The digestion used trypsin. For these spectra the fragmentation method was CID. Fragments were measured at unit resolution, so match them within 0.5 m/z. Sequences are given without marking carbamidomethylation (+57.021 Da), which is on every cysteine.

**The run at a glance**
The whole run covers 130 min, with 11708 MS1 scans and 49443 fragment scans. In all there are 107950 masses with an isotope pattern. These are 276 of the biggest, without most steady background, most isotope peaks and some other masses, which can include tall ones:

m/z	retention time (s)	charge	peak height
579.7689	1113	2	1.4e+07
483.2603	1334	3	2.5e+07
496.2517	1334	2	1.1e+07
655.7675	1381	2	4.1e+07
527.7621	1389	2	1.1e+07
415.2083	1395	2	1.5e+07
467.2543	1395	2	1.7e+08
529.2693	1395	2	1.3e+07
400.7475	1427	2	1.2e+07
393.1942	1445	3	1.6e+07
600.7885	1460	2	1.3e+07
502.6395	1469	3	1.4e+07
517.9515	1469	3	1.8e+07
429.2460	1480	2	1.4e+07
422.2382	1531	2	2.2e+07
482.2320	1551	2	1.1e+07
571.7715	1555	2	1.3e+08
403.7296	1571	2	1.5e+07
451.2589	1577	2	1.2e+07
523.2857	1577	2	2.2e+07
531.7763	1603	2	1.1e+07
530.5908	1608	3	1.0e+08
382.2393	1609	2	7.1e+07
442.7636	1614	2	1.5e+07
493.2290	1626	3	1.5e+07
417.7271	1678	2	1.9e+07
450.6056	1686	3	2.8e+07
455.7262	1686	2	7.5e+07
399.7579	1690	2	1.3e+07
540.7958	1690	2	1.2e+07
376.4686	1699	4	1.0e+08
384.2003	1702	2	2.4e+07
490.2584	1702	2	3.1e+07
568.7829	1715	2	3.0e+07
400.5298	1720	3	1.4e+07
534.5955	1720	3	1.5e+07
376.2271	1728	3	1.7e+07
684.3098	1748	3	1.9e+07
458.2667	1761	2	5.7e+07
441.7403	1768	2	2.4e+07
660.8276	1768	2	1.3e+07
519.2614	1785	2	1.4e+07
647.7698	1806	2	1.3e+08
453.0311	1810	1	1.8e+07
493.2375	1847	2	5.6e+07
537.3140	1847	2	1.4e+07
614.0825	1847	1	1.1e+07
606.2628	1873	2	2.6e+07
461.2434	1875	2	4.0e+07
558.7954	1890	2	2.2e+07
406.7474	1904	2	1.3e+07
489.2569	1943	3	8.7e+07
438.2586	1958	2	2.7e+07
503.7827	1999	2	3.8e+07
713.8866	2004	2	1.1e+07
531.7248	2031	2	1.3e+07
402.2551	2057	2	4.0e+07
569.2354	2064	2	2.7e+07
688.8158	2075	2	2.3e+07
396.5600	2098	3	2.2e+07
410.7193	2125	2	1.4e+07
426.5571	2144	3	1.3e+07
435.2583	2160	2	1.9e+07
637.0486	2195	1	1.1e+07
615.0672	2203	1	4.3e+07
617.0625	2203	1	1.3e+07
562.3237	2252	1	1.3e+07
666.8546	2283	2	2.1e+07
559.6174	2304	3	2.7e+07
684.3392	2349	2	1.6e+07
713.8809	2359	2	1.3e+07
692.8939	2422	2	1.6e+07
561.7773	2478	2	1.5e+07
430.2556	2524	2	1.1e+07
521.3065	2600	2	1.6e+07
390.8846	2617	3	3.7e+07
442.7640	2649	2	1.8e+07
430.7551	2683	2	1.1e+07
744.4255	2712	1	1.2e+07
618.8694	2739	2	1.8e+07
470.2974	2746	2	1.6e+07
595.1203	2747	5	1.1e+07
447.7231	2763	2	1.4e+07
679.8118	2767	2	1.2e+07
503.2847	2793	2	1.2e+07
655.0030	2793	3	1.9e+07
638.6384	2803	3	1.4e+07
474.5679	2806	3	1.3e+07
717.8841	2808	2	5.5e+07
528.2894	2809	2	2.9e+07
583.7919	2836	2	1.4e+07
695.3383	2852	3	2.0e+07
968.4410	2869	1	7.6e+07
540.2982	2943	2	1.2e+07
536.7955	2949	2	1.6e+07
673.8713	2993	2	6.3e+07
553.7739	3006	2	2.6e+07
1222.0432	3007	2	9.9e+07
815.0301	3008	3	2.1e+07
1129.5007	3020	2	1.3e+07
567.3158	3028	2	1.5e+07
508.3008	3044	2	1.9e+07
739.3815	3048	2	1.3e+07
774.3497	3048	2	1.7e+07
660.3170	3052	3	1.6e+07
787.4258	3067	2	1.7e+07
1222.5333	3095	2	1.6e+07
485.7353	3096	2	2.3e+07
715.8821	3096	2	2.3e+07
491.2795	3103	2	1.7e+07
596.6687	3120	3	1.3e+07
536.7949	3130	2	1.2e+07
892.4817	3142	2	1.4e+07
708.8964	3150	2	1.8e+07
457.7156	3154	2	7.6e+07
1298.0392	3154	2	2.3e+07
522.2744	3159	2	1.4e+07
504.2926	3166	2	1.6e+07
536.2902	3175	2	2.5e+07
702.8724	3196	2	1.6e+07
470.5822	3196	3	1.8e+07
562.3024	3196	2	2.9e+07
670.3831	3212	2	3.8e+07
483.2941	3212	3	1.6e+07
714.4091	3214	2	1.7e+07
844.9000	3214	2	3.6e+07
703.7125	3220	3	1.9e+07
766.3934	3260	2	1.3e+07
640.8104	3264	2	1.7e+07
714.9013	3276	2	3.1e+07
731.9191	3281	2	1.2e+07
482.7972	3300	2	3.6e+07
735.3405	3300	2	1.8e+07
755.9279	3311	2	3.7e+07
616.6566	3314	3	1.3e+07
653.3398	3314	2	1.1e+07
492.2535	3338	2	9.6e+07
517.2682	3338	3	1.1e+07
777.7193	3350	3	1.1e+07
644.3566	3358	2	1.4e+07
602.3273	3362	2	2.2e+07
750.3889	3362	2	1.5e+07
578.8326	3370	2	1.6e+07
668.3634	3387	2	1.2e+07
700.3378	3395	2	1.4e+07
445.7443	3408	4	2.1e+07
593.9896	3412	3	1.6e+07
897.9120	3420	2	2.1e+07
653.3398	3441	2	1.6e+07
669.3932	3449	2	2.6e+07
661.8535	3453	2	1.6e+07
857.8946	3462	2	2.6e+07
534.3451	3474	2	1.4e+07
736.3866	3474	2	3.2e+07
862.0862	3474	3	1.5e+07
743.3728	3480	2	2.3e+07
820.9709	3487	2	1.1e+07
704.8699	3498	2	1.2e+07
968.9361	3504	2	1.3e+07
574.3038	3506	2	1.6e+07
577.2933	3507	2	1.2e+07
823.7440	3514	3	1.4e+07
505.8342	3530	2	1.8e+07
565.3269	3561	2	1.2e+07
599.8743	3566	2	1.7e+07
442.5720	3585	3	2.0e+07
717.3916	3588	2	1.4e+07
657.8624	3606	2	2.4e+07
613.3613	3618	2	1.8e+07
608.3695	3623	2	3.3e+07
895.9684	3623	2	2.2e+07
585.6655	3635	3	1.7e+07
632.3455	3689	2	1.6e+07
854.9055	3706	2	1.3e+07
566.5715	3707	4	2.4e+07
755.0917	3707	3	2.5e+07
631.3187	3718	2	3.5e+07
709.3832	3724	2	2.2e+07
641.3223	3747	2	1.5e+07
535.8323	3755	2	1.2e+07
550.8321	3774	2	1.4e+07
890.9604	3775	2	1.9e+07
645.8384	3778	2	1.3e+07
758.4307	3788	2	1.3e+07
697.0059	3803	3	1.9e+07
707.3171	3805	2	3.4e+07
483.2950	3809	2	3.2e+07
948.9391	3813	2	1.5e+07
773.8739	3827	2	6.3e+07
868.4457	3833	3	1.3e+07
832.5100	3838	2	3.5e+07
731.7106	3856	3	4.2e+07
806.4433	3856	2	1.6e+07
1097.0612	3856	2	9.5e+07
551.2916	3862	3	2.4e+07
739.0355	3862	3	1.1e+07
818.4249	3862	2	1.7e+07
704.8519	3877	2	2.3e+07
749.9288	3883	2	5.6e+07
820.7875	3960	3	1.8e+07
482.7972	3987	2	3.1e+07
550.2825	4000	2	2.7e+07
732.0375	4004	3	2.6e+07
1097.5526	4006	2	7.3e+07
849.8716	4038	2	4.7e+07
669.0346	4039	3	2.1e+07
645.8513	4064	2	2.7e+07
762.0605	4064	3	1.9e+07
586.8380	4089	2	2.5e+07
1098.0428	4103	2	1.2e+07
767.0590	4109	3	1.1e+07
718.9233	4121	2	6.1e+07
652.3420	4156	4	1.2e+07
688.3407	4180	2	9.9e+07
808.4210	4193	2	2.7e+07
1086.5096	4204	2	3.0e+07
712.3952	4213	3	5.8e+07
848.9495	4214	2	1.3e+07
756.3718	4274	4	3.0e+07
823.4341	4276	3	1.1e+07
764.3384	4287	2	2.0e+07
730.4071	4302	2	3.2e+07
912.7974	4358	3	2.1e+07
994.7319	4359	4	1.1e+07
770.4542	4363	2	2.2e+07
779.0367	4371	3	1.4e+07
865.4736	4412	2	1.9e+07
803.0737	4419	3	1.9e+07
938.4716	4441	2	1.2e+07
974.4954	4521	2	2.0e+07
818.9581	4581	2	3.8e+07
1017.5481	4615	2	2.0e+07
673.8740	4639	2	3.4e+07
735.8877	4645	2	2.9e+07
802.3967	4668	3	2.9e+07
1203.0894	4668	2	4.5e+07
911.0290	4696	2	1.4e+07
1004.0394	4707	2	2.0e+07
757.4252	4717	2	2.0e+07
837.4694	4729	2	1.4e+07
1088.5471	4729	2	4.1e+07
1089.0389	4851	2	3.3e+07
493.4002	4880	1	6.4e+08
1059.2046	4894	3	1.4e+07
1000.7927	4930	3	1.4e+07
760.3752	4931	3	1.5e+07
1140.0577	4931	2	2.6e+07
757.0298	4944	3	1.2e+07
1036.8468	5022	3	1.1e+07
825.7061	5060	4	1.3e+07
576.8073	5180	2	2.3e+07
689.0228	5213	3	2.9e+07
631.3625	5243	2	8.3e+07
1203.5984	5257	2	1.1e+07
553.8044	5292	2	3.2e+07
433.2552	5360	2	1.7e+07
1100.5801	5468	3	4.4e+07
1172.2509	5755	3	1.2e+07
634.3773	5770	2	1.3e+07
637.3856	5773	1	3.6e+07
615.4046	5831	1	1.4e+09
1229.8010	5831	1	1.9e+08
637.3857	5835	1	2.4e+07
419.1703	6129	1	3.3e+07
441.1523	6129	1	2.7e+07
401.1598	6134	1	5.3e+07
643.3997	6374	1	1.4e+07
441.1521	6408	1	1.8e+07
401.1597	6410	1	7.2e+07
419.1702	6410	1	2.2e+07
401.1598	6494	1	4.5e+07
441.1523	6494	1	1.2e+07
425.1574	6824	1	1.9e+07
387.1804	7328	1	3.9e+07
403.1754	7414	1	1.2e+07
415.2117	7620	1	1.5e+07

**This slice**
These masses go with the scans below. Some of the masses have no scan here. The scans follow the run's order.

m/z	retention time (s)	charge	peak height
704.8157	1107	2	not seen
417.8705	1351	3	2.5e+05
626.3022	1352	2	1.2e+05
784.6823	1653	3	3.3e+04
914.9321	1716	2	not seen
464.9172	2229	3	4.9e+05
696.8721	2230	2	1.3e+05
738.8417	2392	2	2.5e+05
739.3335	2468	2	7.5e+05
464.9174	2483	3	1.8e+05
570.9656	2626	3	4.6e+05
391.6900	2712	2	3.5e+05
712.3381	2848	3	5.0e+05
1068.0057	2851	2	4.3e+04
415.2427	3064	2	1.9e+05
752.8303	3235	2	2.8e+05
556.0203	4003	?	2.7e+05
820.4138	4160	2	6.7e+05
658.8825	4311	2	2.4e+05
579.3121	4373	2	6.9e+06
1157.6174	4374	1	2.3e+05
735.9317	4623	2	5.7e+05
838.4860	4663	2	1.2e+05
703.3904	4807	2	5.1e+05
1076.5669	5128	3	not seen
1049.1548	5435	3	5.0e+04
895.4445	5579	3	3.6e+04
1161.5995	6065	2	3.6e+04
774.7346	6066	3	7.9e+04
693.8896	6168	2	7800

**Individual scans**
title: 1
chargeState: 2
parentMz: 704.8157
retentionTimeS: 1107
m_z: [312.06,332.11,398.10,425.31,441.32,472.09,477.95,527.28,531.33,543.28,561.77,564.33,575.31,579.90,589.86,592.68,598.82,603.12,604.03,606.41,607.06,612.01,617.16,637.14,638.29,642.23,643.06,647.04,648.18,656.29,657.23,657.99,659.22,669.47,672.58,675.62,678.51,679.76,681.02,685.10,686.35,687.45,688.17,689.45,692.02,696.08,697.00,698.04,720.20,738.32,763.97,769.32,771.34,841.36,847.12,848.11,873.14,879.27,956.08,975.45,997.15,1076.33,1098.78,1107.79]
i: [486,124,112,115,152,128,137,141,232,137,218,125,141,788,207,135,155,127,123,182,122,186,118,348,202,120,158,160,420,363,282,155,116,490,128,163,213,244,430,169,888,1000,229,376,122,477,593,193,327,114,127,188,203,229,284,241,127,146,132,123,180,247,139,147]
Peaks accounted for:
312.06	y2
847.12	y6
1076.33	y8
669.47	y10++
Putative peptide: ANFNDKYDEHR
Confidence in the match: toss-up

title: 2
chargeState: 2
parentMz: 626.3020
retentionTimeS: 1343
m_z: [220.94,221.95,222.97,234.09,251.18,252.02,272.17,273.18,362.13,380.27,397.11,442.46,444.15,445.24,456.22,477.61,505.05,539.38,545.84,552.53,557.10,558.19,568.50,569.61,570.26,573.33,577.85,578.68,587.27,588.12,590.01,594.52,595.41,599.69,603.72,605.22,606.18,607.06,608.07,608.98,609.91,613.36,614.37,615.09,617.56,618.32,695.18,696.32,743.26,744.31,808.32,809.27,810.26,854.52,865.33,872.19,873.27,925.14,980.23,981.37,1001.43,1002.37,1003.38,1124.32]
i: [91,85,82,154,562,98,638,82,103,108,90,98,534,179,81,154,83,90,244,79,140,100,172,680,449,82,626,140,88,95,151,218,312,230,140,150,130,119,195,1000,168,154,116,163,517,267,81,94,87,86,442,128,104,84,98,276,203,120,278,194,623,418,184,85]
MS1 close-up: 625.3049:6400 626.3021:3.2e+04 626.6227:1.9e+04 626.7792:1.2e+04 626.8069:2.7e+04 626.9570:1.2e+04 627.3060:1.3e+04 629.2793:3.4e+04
Peaks accounted for:
444.15	y4
743.26	y7
1001.43	y9
569.61	y10++
251.18	b2
380.27	b3
695.18	b6
808.32	b7
865.33	b8
362.13	b3-H2O
617.56	p-H2O++
445.24	y4 isotope
809.27	b7 isotope
1002.37	y9 isotope
Putative peptide: IHEEDAIGPDR
Confidence in the match: near certain

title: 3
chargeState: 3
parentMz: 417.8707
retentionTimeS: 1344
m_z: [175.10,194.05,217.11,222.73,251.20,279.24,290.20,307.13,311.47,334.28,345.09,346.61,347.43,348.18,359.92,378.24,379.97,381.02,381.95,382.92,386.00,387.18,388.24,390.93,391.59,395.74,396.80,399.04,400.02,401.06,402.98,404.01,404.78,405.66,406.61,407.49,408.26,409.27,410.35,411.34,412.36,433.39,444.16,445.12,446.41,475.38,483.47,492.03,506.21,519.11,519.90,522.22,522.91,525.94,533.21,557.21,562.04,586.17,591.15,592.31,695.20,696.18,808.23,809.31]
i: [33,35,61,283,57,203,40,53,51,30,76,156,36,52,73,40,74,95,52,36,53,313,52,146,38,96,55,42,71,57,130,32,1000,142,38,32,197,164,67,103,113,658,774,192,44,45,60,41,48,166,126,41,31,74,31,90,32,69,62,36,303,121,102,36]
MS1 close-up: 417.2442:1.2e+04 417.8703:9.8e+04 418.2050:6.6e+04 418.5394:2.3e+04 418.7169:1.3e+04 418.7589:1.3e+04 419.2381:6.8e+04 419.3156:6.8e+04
The same neutral mass as scan 2, at another charge and at about the same time. Shared peaks include scan 2's b2, b6, b7 and y4.
Peaks accounted for:
175.10	y1
290.20	y2
387.18	y3
444.16	y4
222.73	y4++
557.21	y5
279.24	y5++
251.20	b2
695.20	b6
348.18	b6++
808.23	b7
404.78	b7++
433.39	b8++
395.74	b7-H2O++
388.24	y3 isotope
445.12	y4 isotope
696.18	b6 isotope
809.31	b7 isotope
Putative peptide: IHEEDAIGPDR
Confidence in the match: near certain

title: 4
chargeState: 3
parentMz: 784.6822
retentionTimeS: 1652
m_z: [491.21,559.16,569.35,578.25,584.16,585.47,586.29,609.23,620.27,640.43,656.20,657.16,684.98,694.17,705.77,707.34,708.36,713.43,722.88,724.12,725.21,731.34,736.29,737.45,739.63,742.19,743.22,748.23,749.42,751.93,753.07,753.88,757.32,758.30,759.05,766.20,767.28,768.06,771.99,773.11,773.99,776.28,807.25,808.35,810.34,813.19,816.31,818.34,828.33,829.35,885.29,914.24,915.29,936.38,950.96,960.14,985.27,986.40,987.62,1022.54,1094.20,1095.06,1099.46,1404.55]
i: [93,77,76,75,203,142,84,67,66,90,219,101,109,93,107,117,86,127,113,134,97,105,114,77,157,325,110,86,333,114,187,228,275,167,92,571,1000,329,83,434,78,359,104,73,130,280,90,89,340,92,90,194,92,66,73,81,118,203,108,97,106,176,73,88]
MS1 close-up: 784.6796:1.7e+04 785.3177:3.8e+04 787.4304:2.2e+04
Peaks accounted for: none made
Putative peptide: unknown

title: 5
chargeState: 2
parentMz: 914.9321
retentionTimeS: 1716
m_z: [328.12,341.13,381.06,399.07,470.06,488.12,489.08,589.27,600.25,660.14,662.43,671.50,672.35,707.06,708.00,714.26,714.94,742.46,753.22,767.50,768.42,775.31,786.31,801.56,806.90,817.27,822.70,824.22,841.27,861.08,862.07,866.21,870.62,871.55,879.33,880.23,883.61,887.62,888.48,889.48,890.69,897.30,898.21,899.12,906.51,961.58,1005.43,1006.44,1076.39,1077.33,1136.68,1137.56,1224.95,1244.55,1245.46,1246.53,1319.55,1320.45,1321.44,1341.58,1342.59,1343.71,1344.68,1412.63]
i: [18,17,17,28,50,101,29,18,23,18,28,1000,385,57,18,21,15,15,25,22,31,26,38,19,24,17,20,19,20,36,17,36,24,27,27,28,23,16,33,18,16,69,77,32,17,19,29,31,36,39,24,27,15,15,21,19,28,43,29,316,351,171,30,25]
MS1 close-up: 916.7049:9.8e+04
Peaks accounted for:
589.27	y7
775.31	y9
1005.43	y11
1076.39	y12
1341.58	y15
671.50	y15++
1412.63	y16
488.12	b5
753.22	b8
399.07	b4-H2O
470.06	b5-H2O
897.30	a10
489.08	b5 isotope
Putative peptide: EESAAPPAATEGEASAAAAK
Confidence in the match: very likely

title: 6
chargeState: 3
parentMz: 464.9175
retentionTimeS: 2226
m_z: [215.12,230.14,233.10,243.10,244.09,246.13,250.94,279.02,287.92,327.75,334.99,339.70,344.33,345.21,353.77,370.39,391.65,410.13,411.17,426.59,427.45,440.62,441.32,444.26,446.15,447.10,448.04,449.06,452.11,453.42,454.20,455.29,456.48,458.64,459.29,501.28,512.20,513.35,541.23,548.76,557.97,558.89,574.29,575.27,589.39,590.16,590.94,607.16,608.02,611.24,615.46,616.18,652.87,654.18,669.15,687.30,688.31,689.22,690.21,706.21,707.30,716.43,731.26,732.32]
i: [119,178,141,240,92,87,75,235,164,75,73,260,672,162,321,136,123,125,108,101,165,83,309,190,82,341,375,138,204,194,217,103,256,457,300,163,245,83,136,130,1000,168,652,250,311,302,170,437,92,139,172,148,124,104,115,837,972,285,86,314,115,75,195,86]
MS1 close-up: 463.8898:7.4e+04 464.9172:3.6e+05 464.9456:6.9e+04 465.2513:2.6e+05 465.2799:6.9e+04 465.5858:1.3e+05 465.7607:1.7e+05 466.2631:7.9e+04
Peaks accounted for:
244.09	y2
459.29	y4
574.29	y5
687.30	y6
344.33	y6++
444.26	y8++
501.28	y9++
557.97	y10++
615.46	y11++
279.02	b2
607.16	b5
706.21	b6
353.77	b6++
410.13	b7++
250.94	a2
608.02	b5 isotope
707.30	b6 isotope
Putative peptide: YDLNTVIN(deam)SKPK
Confidence in the match: near certain

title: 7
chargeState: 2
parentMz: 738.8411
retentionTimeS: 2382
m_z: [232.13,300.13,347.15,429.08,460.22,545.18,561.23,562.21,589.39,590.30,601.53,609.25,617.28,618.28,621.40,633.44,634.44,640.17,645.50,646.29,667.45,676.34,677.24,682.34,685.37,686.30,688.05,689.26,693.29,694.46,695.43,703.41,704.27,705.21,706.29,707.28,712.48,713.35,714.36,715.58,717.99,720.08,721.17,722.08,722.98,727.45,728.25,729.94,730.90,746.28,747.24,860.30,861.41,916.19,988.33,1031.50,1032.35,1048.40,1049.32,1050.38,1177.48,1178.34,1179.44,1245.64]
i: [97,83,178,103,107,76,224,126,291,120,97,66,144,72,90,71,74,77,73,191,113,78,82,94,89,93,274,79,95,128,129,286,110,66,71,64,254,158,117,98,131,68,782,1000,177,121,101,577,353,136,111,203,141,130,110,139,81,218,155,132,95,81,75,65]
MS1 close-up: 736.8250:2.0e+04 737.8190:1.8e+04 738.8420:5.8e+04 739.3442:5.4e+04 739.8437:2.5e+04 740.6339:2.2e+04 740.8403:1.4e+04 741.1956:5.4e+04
Peaks accounted for:
232.13	y2
347.15	y3
460.22	y4
561.23	y5
689.26	y6
746.28	y7
860.30	y8
1048.40	y10
1177.48	y11
589.39	y11++
300.13	b3
429.08	b4
617.28	b6
916.19	b9
1245.64	b12
729.94	p-H2O++
618.28	b6 isotope
861.41	y8 isotope
1049.32	y10 isotope
1178.34	y11 isotope
Putative peptide: DAIEGMNGQTLDGR
Confidence in the match: near certain

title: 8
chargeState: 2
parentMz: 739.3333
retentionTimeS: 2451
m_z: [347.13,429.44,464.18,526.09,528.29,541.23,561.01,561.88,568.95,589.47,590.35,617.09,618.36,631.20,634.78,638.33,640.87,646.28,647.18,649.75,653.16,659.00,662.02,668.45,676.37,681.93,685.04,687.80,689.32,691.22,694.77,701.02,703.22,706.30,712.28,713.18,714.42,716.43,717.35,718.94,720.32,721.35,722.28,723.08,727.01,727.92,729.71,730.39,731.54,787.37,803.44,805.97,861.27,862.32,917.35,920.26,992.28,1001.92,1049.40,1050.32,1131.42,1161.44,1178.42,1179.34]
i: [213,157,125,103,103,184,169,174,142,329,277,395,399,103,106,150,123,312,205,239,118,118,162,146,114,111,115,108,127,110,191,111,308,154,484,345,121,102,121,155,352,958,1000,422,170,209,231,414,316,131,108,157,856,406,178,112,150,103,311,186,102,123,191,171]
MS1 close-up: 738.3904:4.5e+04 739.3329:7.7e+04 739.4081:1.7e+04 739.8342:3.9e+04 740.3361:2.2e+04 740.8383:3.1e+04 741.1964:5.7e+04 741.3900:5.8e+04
Against scan 7, this peptide measures about 0.98 Da heavier. Shared peaks include scan 7's b6, y3 and y6.
Peaks accounted for:
347.13	y3
689.32	y6
861.27	y8
992.28	y9
1049.40	y10
1178.42	y11
646.28	y12++
681.93	y13++
617.09	b6
917.35	b9
1131.42	b11
1161.44	y11-NH3
730.39	p-H2O++
862.32	y8 isotope
1050.32	y10 isotope
1179.34	y11 isotope
Putative peptide: DAIEGMN(deam)GQTLDGR
Confidence in the match: very likely
Could also be: DAIEGMNGQ(deam)TLDGR (long shot)
The doubt is over which residue is modified.

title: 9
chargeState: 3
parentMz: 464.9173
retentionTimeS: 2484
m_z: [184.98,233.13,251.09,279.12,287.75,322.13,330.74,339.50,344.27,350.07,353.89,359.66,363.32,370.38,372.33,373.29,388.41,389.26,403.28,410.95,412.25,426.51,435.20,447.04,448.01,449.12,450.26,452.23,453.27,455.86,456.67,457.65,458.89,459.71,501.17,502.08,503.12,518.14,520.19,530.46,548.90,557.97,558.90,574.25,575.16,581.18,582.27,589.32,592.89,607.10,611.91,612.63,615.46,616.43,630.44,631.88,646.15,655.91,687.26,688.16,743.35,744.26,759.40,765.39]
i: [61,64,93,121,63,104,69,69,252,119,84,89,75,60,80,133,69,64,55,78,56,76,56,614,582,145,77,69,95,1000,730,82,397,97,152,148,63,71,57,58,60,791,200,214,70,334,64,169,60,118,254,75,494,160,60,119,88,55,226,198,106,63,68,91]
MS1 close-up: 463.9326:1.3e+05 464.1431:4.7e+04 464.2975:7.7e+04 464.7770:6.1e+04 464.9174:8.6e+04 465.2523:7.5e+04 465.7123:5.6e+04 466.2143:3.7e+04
The same precursor as scan 6, but 4 min later. The peaks in common include scan 6's b5, b6++, y5, y6, y6++, y9++, y10++ and y11++.
Peaks accounted for:
574.25	y5
687.26	y6
344.27	y6++
501.17	y9++
557.97	y10++
615.46	y11++
607.10	b5
353.89	b6++
372.33	y10+++ or y3
Putative peptide: YDLNTVIN(deam)SKPK
Confidence in the match: near certain

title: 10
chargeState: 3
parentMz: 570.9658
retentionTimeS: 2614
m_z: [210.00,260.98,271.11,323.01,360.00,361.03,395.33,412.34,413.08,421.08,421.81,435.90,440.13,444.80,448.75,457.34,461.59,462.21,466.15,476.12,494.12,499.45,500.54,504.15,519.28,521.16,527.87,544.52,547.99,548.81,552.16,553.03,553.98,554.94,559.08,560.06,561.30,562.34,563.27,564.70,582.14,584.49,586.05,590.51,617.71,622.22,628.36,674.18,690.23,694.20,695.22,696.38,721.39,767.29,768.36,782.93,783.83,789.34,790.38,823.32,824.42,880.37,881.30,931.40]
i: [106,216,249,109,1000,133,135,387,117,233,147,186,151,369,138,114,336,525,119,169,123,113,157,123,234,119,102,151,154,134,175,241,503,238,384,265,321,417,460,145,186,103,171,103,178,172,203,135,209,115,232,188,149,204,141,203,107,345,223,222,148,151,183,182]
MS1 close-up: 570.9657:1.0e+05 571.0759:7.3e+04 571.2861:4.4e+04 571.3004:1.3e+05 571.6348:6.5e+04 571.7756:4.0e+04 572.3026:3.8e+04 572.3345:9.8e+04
Peaks accounted for:
674.18	y7
789.34	y8
395.33	y8++
444.80	y9++
582.14	b5
823.32	b7
412.34	b7++
462.21	b8++
519.28	b9++
547.99	b10++
782.93	b15++
695.22	b6 or y13++
790.38	y8 isotope
824.42	b7 isotope
Putative peptide: AHLMEIQVN(deam)GGTIAQK
Confidence in the match: very likely

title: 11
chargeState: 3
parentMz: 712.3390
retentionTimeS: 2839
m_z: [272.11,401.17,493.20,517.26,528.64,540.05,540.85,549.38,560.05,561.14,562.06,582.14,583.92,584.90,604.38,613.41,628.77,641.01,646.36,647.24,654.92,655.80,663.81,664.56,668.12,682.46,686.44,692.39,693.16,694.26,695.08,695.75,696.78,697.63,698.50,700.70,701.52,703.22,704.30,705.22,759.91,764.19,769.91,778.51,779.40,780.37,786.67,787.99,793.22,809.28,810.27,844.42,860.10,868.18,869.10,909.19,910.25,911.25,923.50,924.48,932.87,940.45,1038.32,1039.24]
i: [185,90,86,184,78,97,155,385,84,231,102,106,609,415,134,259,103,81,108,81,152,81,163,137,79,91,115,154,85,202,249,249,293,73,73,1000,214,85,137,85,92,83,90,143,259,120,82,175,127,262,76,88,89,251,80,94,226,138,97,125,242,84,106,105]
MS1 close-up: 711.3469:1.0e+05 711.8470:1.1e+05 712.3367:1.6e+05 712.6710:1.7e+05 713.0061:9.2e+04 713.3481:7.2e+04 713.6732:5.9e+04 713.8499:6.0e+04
Peaks accounted for:
272.11	y2
401.17	y3
561.14	y4
809.28	y6
910.25	y7
1038.32	y8
549.38	b10++
613.41	b11++
663.81	b12++
787.99	b14++
562.06	y4 isotope
810.27	y6 isotope
911.25	y7 isotope
Putative peptide: HTPGTFTNQLQTTFCEPR
Confidence in the match: near certain

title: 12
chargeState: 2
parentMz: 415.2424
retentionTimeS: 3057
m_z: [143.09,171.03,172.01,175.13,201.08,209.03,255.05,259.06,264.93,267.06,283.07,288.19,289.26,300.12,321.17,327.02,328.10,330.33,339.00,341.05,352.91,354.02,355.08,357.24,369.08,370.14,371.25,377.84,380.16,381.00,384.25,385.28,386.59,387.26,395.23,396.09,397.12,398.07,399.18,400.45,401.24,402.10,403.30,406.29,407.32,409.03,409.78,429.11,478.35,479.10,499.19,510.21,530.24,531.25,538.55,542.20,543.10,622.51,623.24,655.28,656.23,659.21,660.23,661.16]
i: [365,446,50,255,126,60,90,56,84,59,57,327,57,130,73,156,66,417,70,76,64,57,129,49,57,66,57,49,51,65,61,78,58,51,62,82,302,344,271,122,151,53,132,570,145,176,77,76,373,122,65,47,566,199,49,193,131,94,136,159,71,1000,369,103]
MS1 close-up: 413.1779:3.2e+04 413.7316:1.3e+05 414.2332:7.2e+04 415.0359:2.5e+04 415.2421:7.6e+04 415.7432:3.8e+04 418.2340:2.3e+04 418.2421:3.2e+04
Peaks accounted for:
175.13	y1
288.19	y2
401.24	y3
530.24	y4
659.21	y5
330.33	y5++
171.03	b2
300.12	b3
429.11	b4
542.20	b5
655.28	b6
384.25	y3-NH3
143.09	a2
406.29	p-H2O++
402.10	y3 isotope
531.25	y4 isotope
656.23	b6 isotope
660.23	y5 isotope
Putative peptide: GLEELLR
Confidence in the match: very likely

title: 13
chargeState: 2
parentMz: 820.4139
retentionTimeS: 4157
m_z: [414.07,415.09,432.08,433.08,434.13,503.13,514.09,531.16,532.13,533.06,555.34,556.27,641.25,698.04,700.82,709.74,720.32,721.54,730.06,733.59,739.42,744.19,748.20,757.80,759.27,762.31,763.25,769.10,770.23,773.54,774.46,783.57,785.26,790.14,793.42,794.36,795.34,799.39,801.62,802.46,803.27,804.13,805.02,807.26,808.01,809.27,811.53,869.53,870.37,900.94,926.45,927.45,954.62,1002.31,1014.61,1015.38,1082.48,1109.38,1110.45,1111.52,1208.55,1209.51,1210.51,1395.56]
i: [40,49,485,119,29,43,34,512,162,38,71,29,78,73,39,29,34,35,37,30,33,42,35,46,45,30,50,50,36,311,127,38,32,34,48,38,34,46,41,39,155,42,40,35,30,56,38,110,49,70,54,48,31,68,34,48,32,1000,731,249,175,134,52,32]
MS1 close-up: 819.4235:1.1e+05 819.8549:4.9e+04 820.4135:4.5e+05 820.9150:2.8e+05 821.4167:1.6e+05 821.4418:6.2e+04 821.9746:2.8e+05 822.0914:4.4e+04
Peaks accounted for:
720.32	y6
1109.38	y9
1208.55	y10
432.08	b3
531.16	b4
414.07	b3-H2O
415.09	b3-NH3
514.09	b4-NH3
503.13	a4
433.08	b3 isotope
532.13	b4 isotope
1110.45	y9 isotope
1209.51	y10 isotope
Putative peptide: NMWVPEYPTLVYK
Confidence in the match: very likely

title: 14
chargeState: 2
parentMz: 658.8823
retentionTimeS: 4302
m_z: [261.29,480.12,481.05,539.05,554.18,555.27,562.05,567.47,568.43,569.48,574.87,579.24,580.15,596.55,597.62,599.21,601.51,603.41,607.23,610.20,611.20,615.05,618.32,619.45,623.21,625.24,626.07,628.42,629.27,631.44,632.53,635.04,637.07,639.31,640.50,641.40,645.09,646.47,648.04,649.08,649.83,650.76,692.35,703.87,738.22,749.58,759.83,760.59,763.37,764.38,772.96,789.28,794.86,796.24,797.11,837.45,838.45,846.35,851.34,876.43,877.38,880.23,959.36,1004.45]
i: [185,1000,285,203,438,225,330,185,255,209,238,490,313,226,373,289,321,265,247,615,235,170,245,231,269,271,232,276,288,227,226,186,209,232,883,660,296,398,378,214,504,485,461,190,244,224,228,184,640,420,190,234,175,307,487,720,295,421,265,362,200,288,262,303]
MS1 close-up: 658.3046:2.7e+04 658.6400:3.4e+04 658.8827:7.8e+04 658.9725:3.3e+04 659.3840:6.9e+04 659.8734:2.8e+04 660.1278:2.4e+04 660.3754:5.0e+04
Peaks accounted for:
480.12	y4
579.24	y5
692.35	y6
763.37	y7
876.43	y8
1004.45	y9
554.18	b6
625.24	b7
837.45	b9
607.23	b7-H2O
649.83	p-H2O++
481.05	y4 isotope
838.45	b9 isotope
877.38	y8 isotope
Putative peptide: GLAAQLALVDAFK
Confidence in the match: near certain

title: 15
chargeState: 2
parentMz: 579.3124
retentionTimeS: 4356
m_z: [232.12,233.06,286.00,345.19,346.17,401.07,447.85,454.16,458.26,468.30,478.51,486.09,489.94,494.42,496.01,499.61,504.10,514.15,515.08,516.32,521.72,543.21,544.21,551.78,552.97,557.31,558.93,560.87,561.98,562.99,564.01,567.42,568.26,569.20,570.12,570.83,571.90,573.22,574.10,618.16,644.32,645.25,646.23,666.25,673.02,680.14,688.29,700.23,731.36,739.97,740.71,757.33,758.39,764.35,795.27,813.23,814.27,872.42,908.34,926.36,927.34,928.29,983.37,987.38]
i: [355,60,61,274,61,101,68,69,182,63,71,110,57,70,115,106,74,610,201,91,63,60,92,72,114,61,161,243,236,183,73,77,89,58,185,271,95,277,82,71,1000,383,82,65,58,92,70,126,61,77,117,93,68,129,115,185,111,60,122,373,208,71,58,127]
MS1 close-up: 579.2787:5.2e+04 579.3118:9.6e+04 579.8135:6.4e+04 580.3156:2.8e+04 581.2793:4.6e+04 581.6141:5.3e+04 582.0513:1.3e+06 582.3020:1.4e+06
Peaks accounted for:
232.12	y2
345.19	y3
458.26	y4
573.22	y5
644.32	y6
757.33	y7
872.42	y8
987.38	y9
286.00	b3
401.07	b4
514.15	b5
700.23	b7
813.23	b8
926.36	b9
983.37	b10
795.27	b8-H2O
908.34	b9-H2O
557.31	a6
570.12	p-H2O++
515.08	b5 isotope
574.10	y5 isotope
645.25	y6 isotope
814.27	b8 isotope
927.34	b9 isotope
Putative peptide: GLDDIADLLGR
Confidence in the match: near certain

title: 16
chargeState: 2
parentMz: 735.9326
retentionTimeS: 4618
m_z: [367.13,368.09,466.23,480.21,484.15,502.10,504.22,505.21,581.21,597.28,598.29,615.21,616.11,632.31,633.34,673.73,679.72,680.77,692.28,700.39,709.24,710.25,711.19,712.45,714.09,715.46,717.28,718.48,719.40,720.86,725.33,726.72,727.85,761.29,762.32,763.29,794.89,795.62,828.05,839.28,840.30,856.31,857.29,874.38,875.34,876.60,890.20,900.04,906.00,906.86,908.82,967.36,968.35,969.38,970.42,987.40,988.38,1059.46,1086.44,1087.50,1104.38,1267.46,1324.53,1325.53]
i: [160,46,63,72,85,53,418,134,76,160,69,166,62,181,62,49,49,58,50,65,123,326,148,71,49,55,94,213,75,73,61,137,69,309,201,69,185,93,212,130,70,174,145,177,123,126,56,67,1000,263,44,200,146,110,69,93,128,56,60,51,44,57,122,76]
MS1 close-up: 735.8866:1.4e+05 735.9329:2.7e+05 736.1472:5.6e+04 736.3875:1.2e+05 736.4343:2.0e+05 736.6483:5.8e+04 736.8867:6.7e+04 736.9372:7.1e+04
Peaks accounted for:
504.22	y4
632.31	y5
761.29	y6
874.38	y7
987.40	y8
484.15	b5
597.28	b6
710.25	b7
839.28	b8
967.36	b9
1324.53	b12
615.21	y5-NH3
856.31	y7-H2O
466.23	b5-H2O
692.28	b7-H2O
726.72	p-H2O++
505.21	y4 isotope
598.29	b6 isotope
616.11	y5-NH3 isotope
633.34	y5 isotope
711.19	b7 isotope
840.30	b8 isotope
875.34	y7 isotope
968.35	b9 isotope
1325.53	b12 isotope
Putative peptide: LGELALLEQPFIK
Confidence in the match: near certain

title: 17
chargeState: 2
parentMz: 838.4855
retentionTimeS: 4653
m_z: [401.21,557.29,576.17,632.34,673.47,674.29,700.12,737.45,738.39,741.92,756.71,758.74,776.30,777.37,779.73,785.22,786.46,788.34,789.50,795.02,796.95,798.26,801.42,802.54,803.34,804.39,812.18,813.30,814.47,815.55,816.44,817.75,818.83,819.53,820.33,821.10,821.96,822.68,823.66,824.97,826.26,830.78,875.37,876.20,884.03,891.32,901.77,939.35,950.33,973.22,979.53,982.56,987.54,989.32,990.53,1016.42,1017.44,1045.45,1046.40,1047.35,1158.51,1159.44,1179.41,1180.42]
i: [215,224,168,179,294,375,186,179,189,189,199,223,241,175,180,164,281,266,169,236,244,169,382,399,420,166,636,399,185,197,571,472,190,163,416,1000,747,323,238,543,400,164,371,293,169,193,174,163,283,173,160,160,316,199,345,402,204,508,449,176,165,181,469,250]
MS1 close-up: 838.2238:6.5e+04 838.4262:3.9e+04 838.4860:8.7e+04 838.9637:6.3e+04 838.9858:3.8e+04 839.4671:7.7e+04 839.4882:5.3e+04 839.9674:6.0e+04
Peaks accounted for:
673.47	y7
788.34	y8
875.37	y9
1045.45	y11
1158.51	y12
801.42	b7
789.50	y8 isotope
Putative peptide: LQYLLGISDSAIAALK
Confidence in the match: likely

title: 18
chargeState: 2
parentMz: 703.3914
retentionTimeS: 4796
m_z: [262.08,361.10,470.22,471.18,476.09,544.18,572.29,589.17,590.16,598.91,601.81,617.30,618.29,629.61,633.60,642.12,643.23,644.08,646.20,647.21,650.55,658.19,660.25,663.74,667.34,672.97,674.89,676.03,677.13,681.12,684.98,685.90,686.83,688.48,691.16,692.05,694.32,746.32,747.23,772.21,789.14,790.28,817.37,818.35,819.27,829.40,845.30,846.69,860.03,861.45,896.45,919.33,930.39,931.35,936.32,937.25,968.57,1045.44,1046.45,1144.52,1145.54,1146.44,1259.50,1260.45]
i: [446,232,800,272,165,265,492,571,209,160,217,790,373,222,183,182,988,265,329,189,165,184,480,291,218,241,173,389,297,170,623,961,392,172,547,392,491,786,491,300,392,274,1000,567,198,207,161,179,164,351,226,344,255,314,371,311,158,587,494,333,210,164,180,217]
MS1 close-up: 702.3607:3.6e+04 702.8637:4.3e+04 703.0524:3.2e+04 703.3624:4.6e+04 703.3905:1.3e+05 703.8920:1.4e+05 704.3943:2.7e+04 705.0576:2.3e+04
Peaks accounted for:
470.22	y4
617.30	y5
746.32	y6
817.37	y7
930.39	y8
1045.44	y9
1144.52	y10
262.08	b2
361.10	b3
476.09	b4
589.17	b5
660.25	b6
789.14	b7
936.32	b8
1259.50	b11
642.12	b6-H2O
694.32	p-H2O++
471.18	y4 isotope
590.16	b5 isotope
618.29	y5 isotope
747.23	y6 isotope
818.35	y7 isotope
1046.45	y9 isotope
1145.54	y10 isotope
Putative peptide: FNVDLAEFPLLK
Confidence in the match: near certain

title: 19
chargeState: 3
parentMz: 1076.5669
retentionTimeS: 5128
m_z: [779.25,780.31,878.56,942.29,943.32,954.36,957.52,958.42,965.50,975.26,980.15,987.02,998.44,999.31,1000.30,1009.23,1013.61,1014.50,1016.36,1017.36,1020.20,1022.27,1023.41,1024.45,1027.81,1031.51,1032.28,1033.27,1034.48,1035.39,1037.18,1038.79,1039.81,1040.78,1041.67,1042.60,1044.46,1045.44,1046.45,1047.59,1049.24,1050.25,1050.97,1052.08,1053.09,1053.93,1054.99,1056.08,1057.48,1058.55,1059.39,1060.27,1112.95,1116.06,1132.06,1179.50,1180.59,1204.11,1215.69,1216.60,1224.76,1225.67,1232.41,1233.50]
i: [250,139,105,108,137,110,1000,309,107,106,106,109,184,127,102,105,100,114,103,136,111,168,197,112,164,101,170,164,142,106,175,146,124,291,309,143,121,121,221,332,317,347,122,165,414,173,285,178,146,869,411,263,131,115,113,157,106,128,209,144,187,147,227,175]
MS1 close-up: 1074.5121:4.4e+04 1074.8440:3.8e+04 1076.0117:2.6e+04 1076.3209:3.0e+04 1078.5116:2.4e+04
Peaks accounted for:
779.25	y7
878.56	y8
965.50	y9
1053.09	y21++
1224.76	b25++
957.52	b10-H2O
780.31	y7 isotope
958.42	b10-H2O isotope
Putative peptide: LDAIVTPGHAFSQVLAIGGFPGISVPAGYDEK as its M+1 isotope
Confidence in the match: long shot

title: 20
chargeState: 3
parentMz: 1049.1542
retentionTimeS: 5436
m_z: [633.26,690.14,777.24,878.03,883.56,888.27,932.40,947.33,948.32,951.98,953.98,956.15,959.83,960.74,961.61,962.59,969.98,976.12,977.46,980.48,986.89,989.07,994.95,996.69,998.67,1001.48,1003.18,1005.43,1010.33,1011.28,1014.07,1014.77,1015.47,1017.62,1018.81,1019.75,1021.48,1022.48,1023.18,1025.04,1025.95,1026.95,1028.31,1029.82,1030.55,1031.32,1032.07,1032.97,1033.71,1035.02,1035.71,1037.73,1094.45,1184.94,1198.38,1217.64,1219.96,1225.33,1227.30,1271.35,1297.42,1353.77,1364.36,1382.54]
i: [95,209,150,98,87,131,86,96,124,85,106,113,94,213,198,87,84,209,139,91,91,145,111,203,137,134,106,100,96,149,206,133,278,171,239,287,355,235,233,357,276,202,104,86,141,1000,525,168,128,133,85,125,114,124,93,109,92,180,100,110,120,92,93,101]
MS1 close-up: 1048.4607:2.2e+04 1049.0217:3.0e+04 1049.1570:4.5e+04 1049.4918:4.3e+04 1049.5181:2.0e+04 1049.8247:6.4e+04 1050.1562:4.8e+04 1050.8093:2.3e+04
Peaks accounted for:
633.26	y5
690.14	y6
777.24	y7
976.12	y9
932.40	y17++
960.74	y18++
1017.62	y19++
1225.33	b11
1184.94	b22++
888.27	y8-NH3
883.56	b16++ or y16++
Putative peptide: QMVTTFGMSEIGPWSLMDASAQSGDVIMR
Confidence in the match: very likely

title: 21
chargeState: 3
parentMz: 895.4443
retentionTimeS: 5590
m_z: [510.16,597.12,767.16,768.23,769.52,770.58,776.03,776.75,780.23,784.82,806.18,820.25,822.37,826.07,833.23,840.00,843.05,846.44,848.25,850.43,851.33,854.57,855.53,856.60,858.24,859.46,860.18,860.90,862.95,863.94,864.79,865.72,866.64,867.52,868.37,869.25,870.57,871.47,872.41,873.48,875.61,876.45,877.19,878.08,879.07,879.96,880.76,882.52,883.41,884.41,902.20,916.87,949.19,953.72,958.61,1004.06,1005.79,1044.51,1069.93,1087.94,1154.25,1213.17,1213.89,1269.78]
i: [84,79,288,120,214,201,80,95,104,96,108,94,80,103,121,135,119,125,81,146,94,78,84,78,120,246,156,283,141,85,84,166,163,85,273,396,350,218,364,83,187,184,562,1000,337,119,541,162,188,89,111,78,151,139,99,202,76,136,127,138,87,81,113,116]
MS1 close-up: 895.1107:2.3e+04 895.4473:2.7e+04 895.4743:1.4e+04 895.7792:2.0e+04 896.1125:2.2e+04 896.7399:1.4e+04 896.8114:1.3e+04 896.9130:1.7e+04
Peaks accounted for:
510.16	y4
597.12	y5
880.76	y8
869.25	b9-H2O
822.37	b17-H2O++
Putative peptide: ENSTAGIDVITGTVGDMAALGISESFK as its M+1 isotope
Confidence in the match: toss-up

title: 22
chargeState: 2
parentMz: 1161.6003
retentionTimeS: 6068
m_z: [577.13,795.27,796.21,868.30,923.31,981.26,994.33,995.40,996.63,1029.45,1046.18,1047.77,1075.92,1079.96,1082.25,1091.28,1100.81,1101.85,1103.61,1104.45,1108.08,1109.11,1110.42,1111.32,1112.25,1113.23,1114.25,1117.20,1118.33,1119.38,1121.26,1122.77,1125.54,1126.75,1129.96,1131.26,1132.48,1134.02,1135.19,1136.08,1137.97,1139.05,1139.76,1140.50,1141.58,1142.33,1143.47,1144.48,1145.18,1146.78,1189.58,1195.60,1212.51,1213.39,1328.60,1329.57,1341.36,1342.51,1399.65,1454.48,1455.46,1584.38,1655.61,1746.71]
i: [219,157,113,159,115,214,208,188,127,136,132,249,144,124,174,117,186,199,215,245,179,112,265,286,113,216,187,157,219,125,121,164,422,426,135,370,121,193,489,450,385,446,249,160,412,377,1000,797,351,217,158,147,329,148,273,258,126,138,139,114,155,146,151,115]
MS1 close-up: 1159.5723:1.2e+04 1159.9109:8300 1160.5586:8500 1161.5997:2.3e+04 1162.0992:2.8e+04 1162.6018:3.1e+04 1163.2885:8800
Peaks accounted for:
577.13	y5
795.27	y7
923.31	y8
994.33	y9
1141.58	y10
1212.51	y11
1341.36	y12
1454.48	y13
868.30	b8
981.26	b9
1110.42	b10
1328.60	b12
1399.65	b13
1213.39	y11 isotope
1329.57	b12 isotope
Putative peptide: LELAQLAELEAFAQFASDLDK
Confidence in the match: very likely

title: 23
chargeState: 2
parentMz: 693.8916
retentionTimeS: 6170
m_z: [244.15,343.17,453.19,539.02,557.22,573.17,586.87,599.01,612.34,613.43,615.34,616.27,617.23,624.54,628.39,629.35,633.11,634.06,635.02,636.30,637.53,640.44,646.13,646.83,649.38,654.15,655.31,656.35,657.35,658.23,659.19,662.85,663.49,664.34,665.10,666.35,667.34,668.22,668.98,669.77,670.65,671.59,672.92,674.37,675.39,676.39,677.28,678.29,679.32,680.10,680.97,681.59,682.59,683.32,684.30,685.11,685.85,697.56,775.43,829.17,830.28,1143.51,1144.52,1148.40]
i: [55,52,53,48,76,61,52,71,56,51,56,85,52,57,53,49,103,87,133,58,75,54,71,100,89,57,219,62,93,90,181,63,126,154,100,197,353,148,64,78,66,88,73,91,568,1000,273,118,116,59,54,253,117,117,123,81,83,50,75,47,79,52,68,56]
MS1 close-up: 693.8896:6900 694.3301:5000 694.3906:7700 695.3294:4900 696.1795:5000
Peaks accounted for: none made
Putative peptide: not identified

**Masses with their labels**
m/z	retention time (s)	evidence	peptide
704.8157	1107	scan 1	ANFNDKYDEHR (uncertain)
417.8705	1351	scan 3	IHEEDAIGPDR
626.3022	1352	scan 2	IHEEDAIGPDR
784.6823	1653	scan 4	unlabelled
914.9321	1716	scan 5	EESAAPPAATEGEASAAAAK
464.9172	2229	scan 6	YDLNTVIN(deam)SKPK
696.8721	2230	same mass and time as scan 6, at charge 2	YDLNTVIN(deam)SKPK
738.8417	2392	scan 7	DAIEGMNGQTLDGR
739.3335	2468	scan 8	DAIEGMN(deam)GQTLDGR (site uncertain)
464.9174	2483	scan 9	YDLNTVIN(deam)SKPK
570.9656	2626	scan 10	AHLMEIQVN(deam)GGTIAQK
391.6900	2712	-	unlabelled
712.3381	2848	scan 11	HTPGTFTNQLQTTFCEPR
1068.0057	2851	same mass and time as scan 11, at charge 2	HTPGTFTNQLQTTFCEPR
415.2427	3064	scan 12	GLEELLR
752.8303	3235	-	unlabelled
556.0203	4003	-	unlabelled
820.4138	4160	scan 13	NMWVPEYPTLVYK
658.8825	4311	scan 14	GLAAQLALVDAFK
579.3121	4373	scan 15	GLDDIADLLGR
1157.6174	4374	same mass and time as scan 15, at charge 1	GLDDIADLLGR
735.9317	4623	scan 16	LGELALLEQPFIK
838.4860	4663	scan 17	LQYLLGISDSAIAALK (uncertain)
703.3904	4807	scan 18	FNVDLAEFPLLK
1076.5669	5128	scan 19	LDAIVTPGHAFSQVLAIGGFPGISVPAGYDEK as its M+1 isotope (only a guess)
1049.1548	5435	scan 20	QMVTTFGMSEIGPWSLMDASAQSGDVIMR
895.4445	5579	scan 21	ENSTAGIDVITGTVGDMAALGISESFK as its M+1 isotope (uncertain)
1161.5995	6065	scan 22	LELAQLAELEAFAQFASDLDK
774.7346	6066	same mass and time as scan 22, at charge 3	LELAQLAELEAFAQFASDLDK
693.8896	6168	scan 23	unlabelled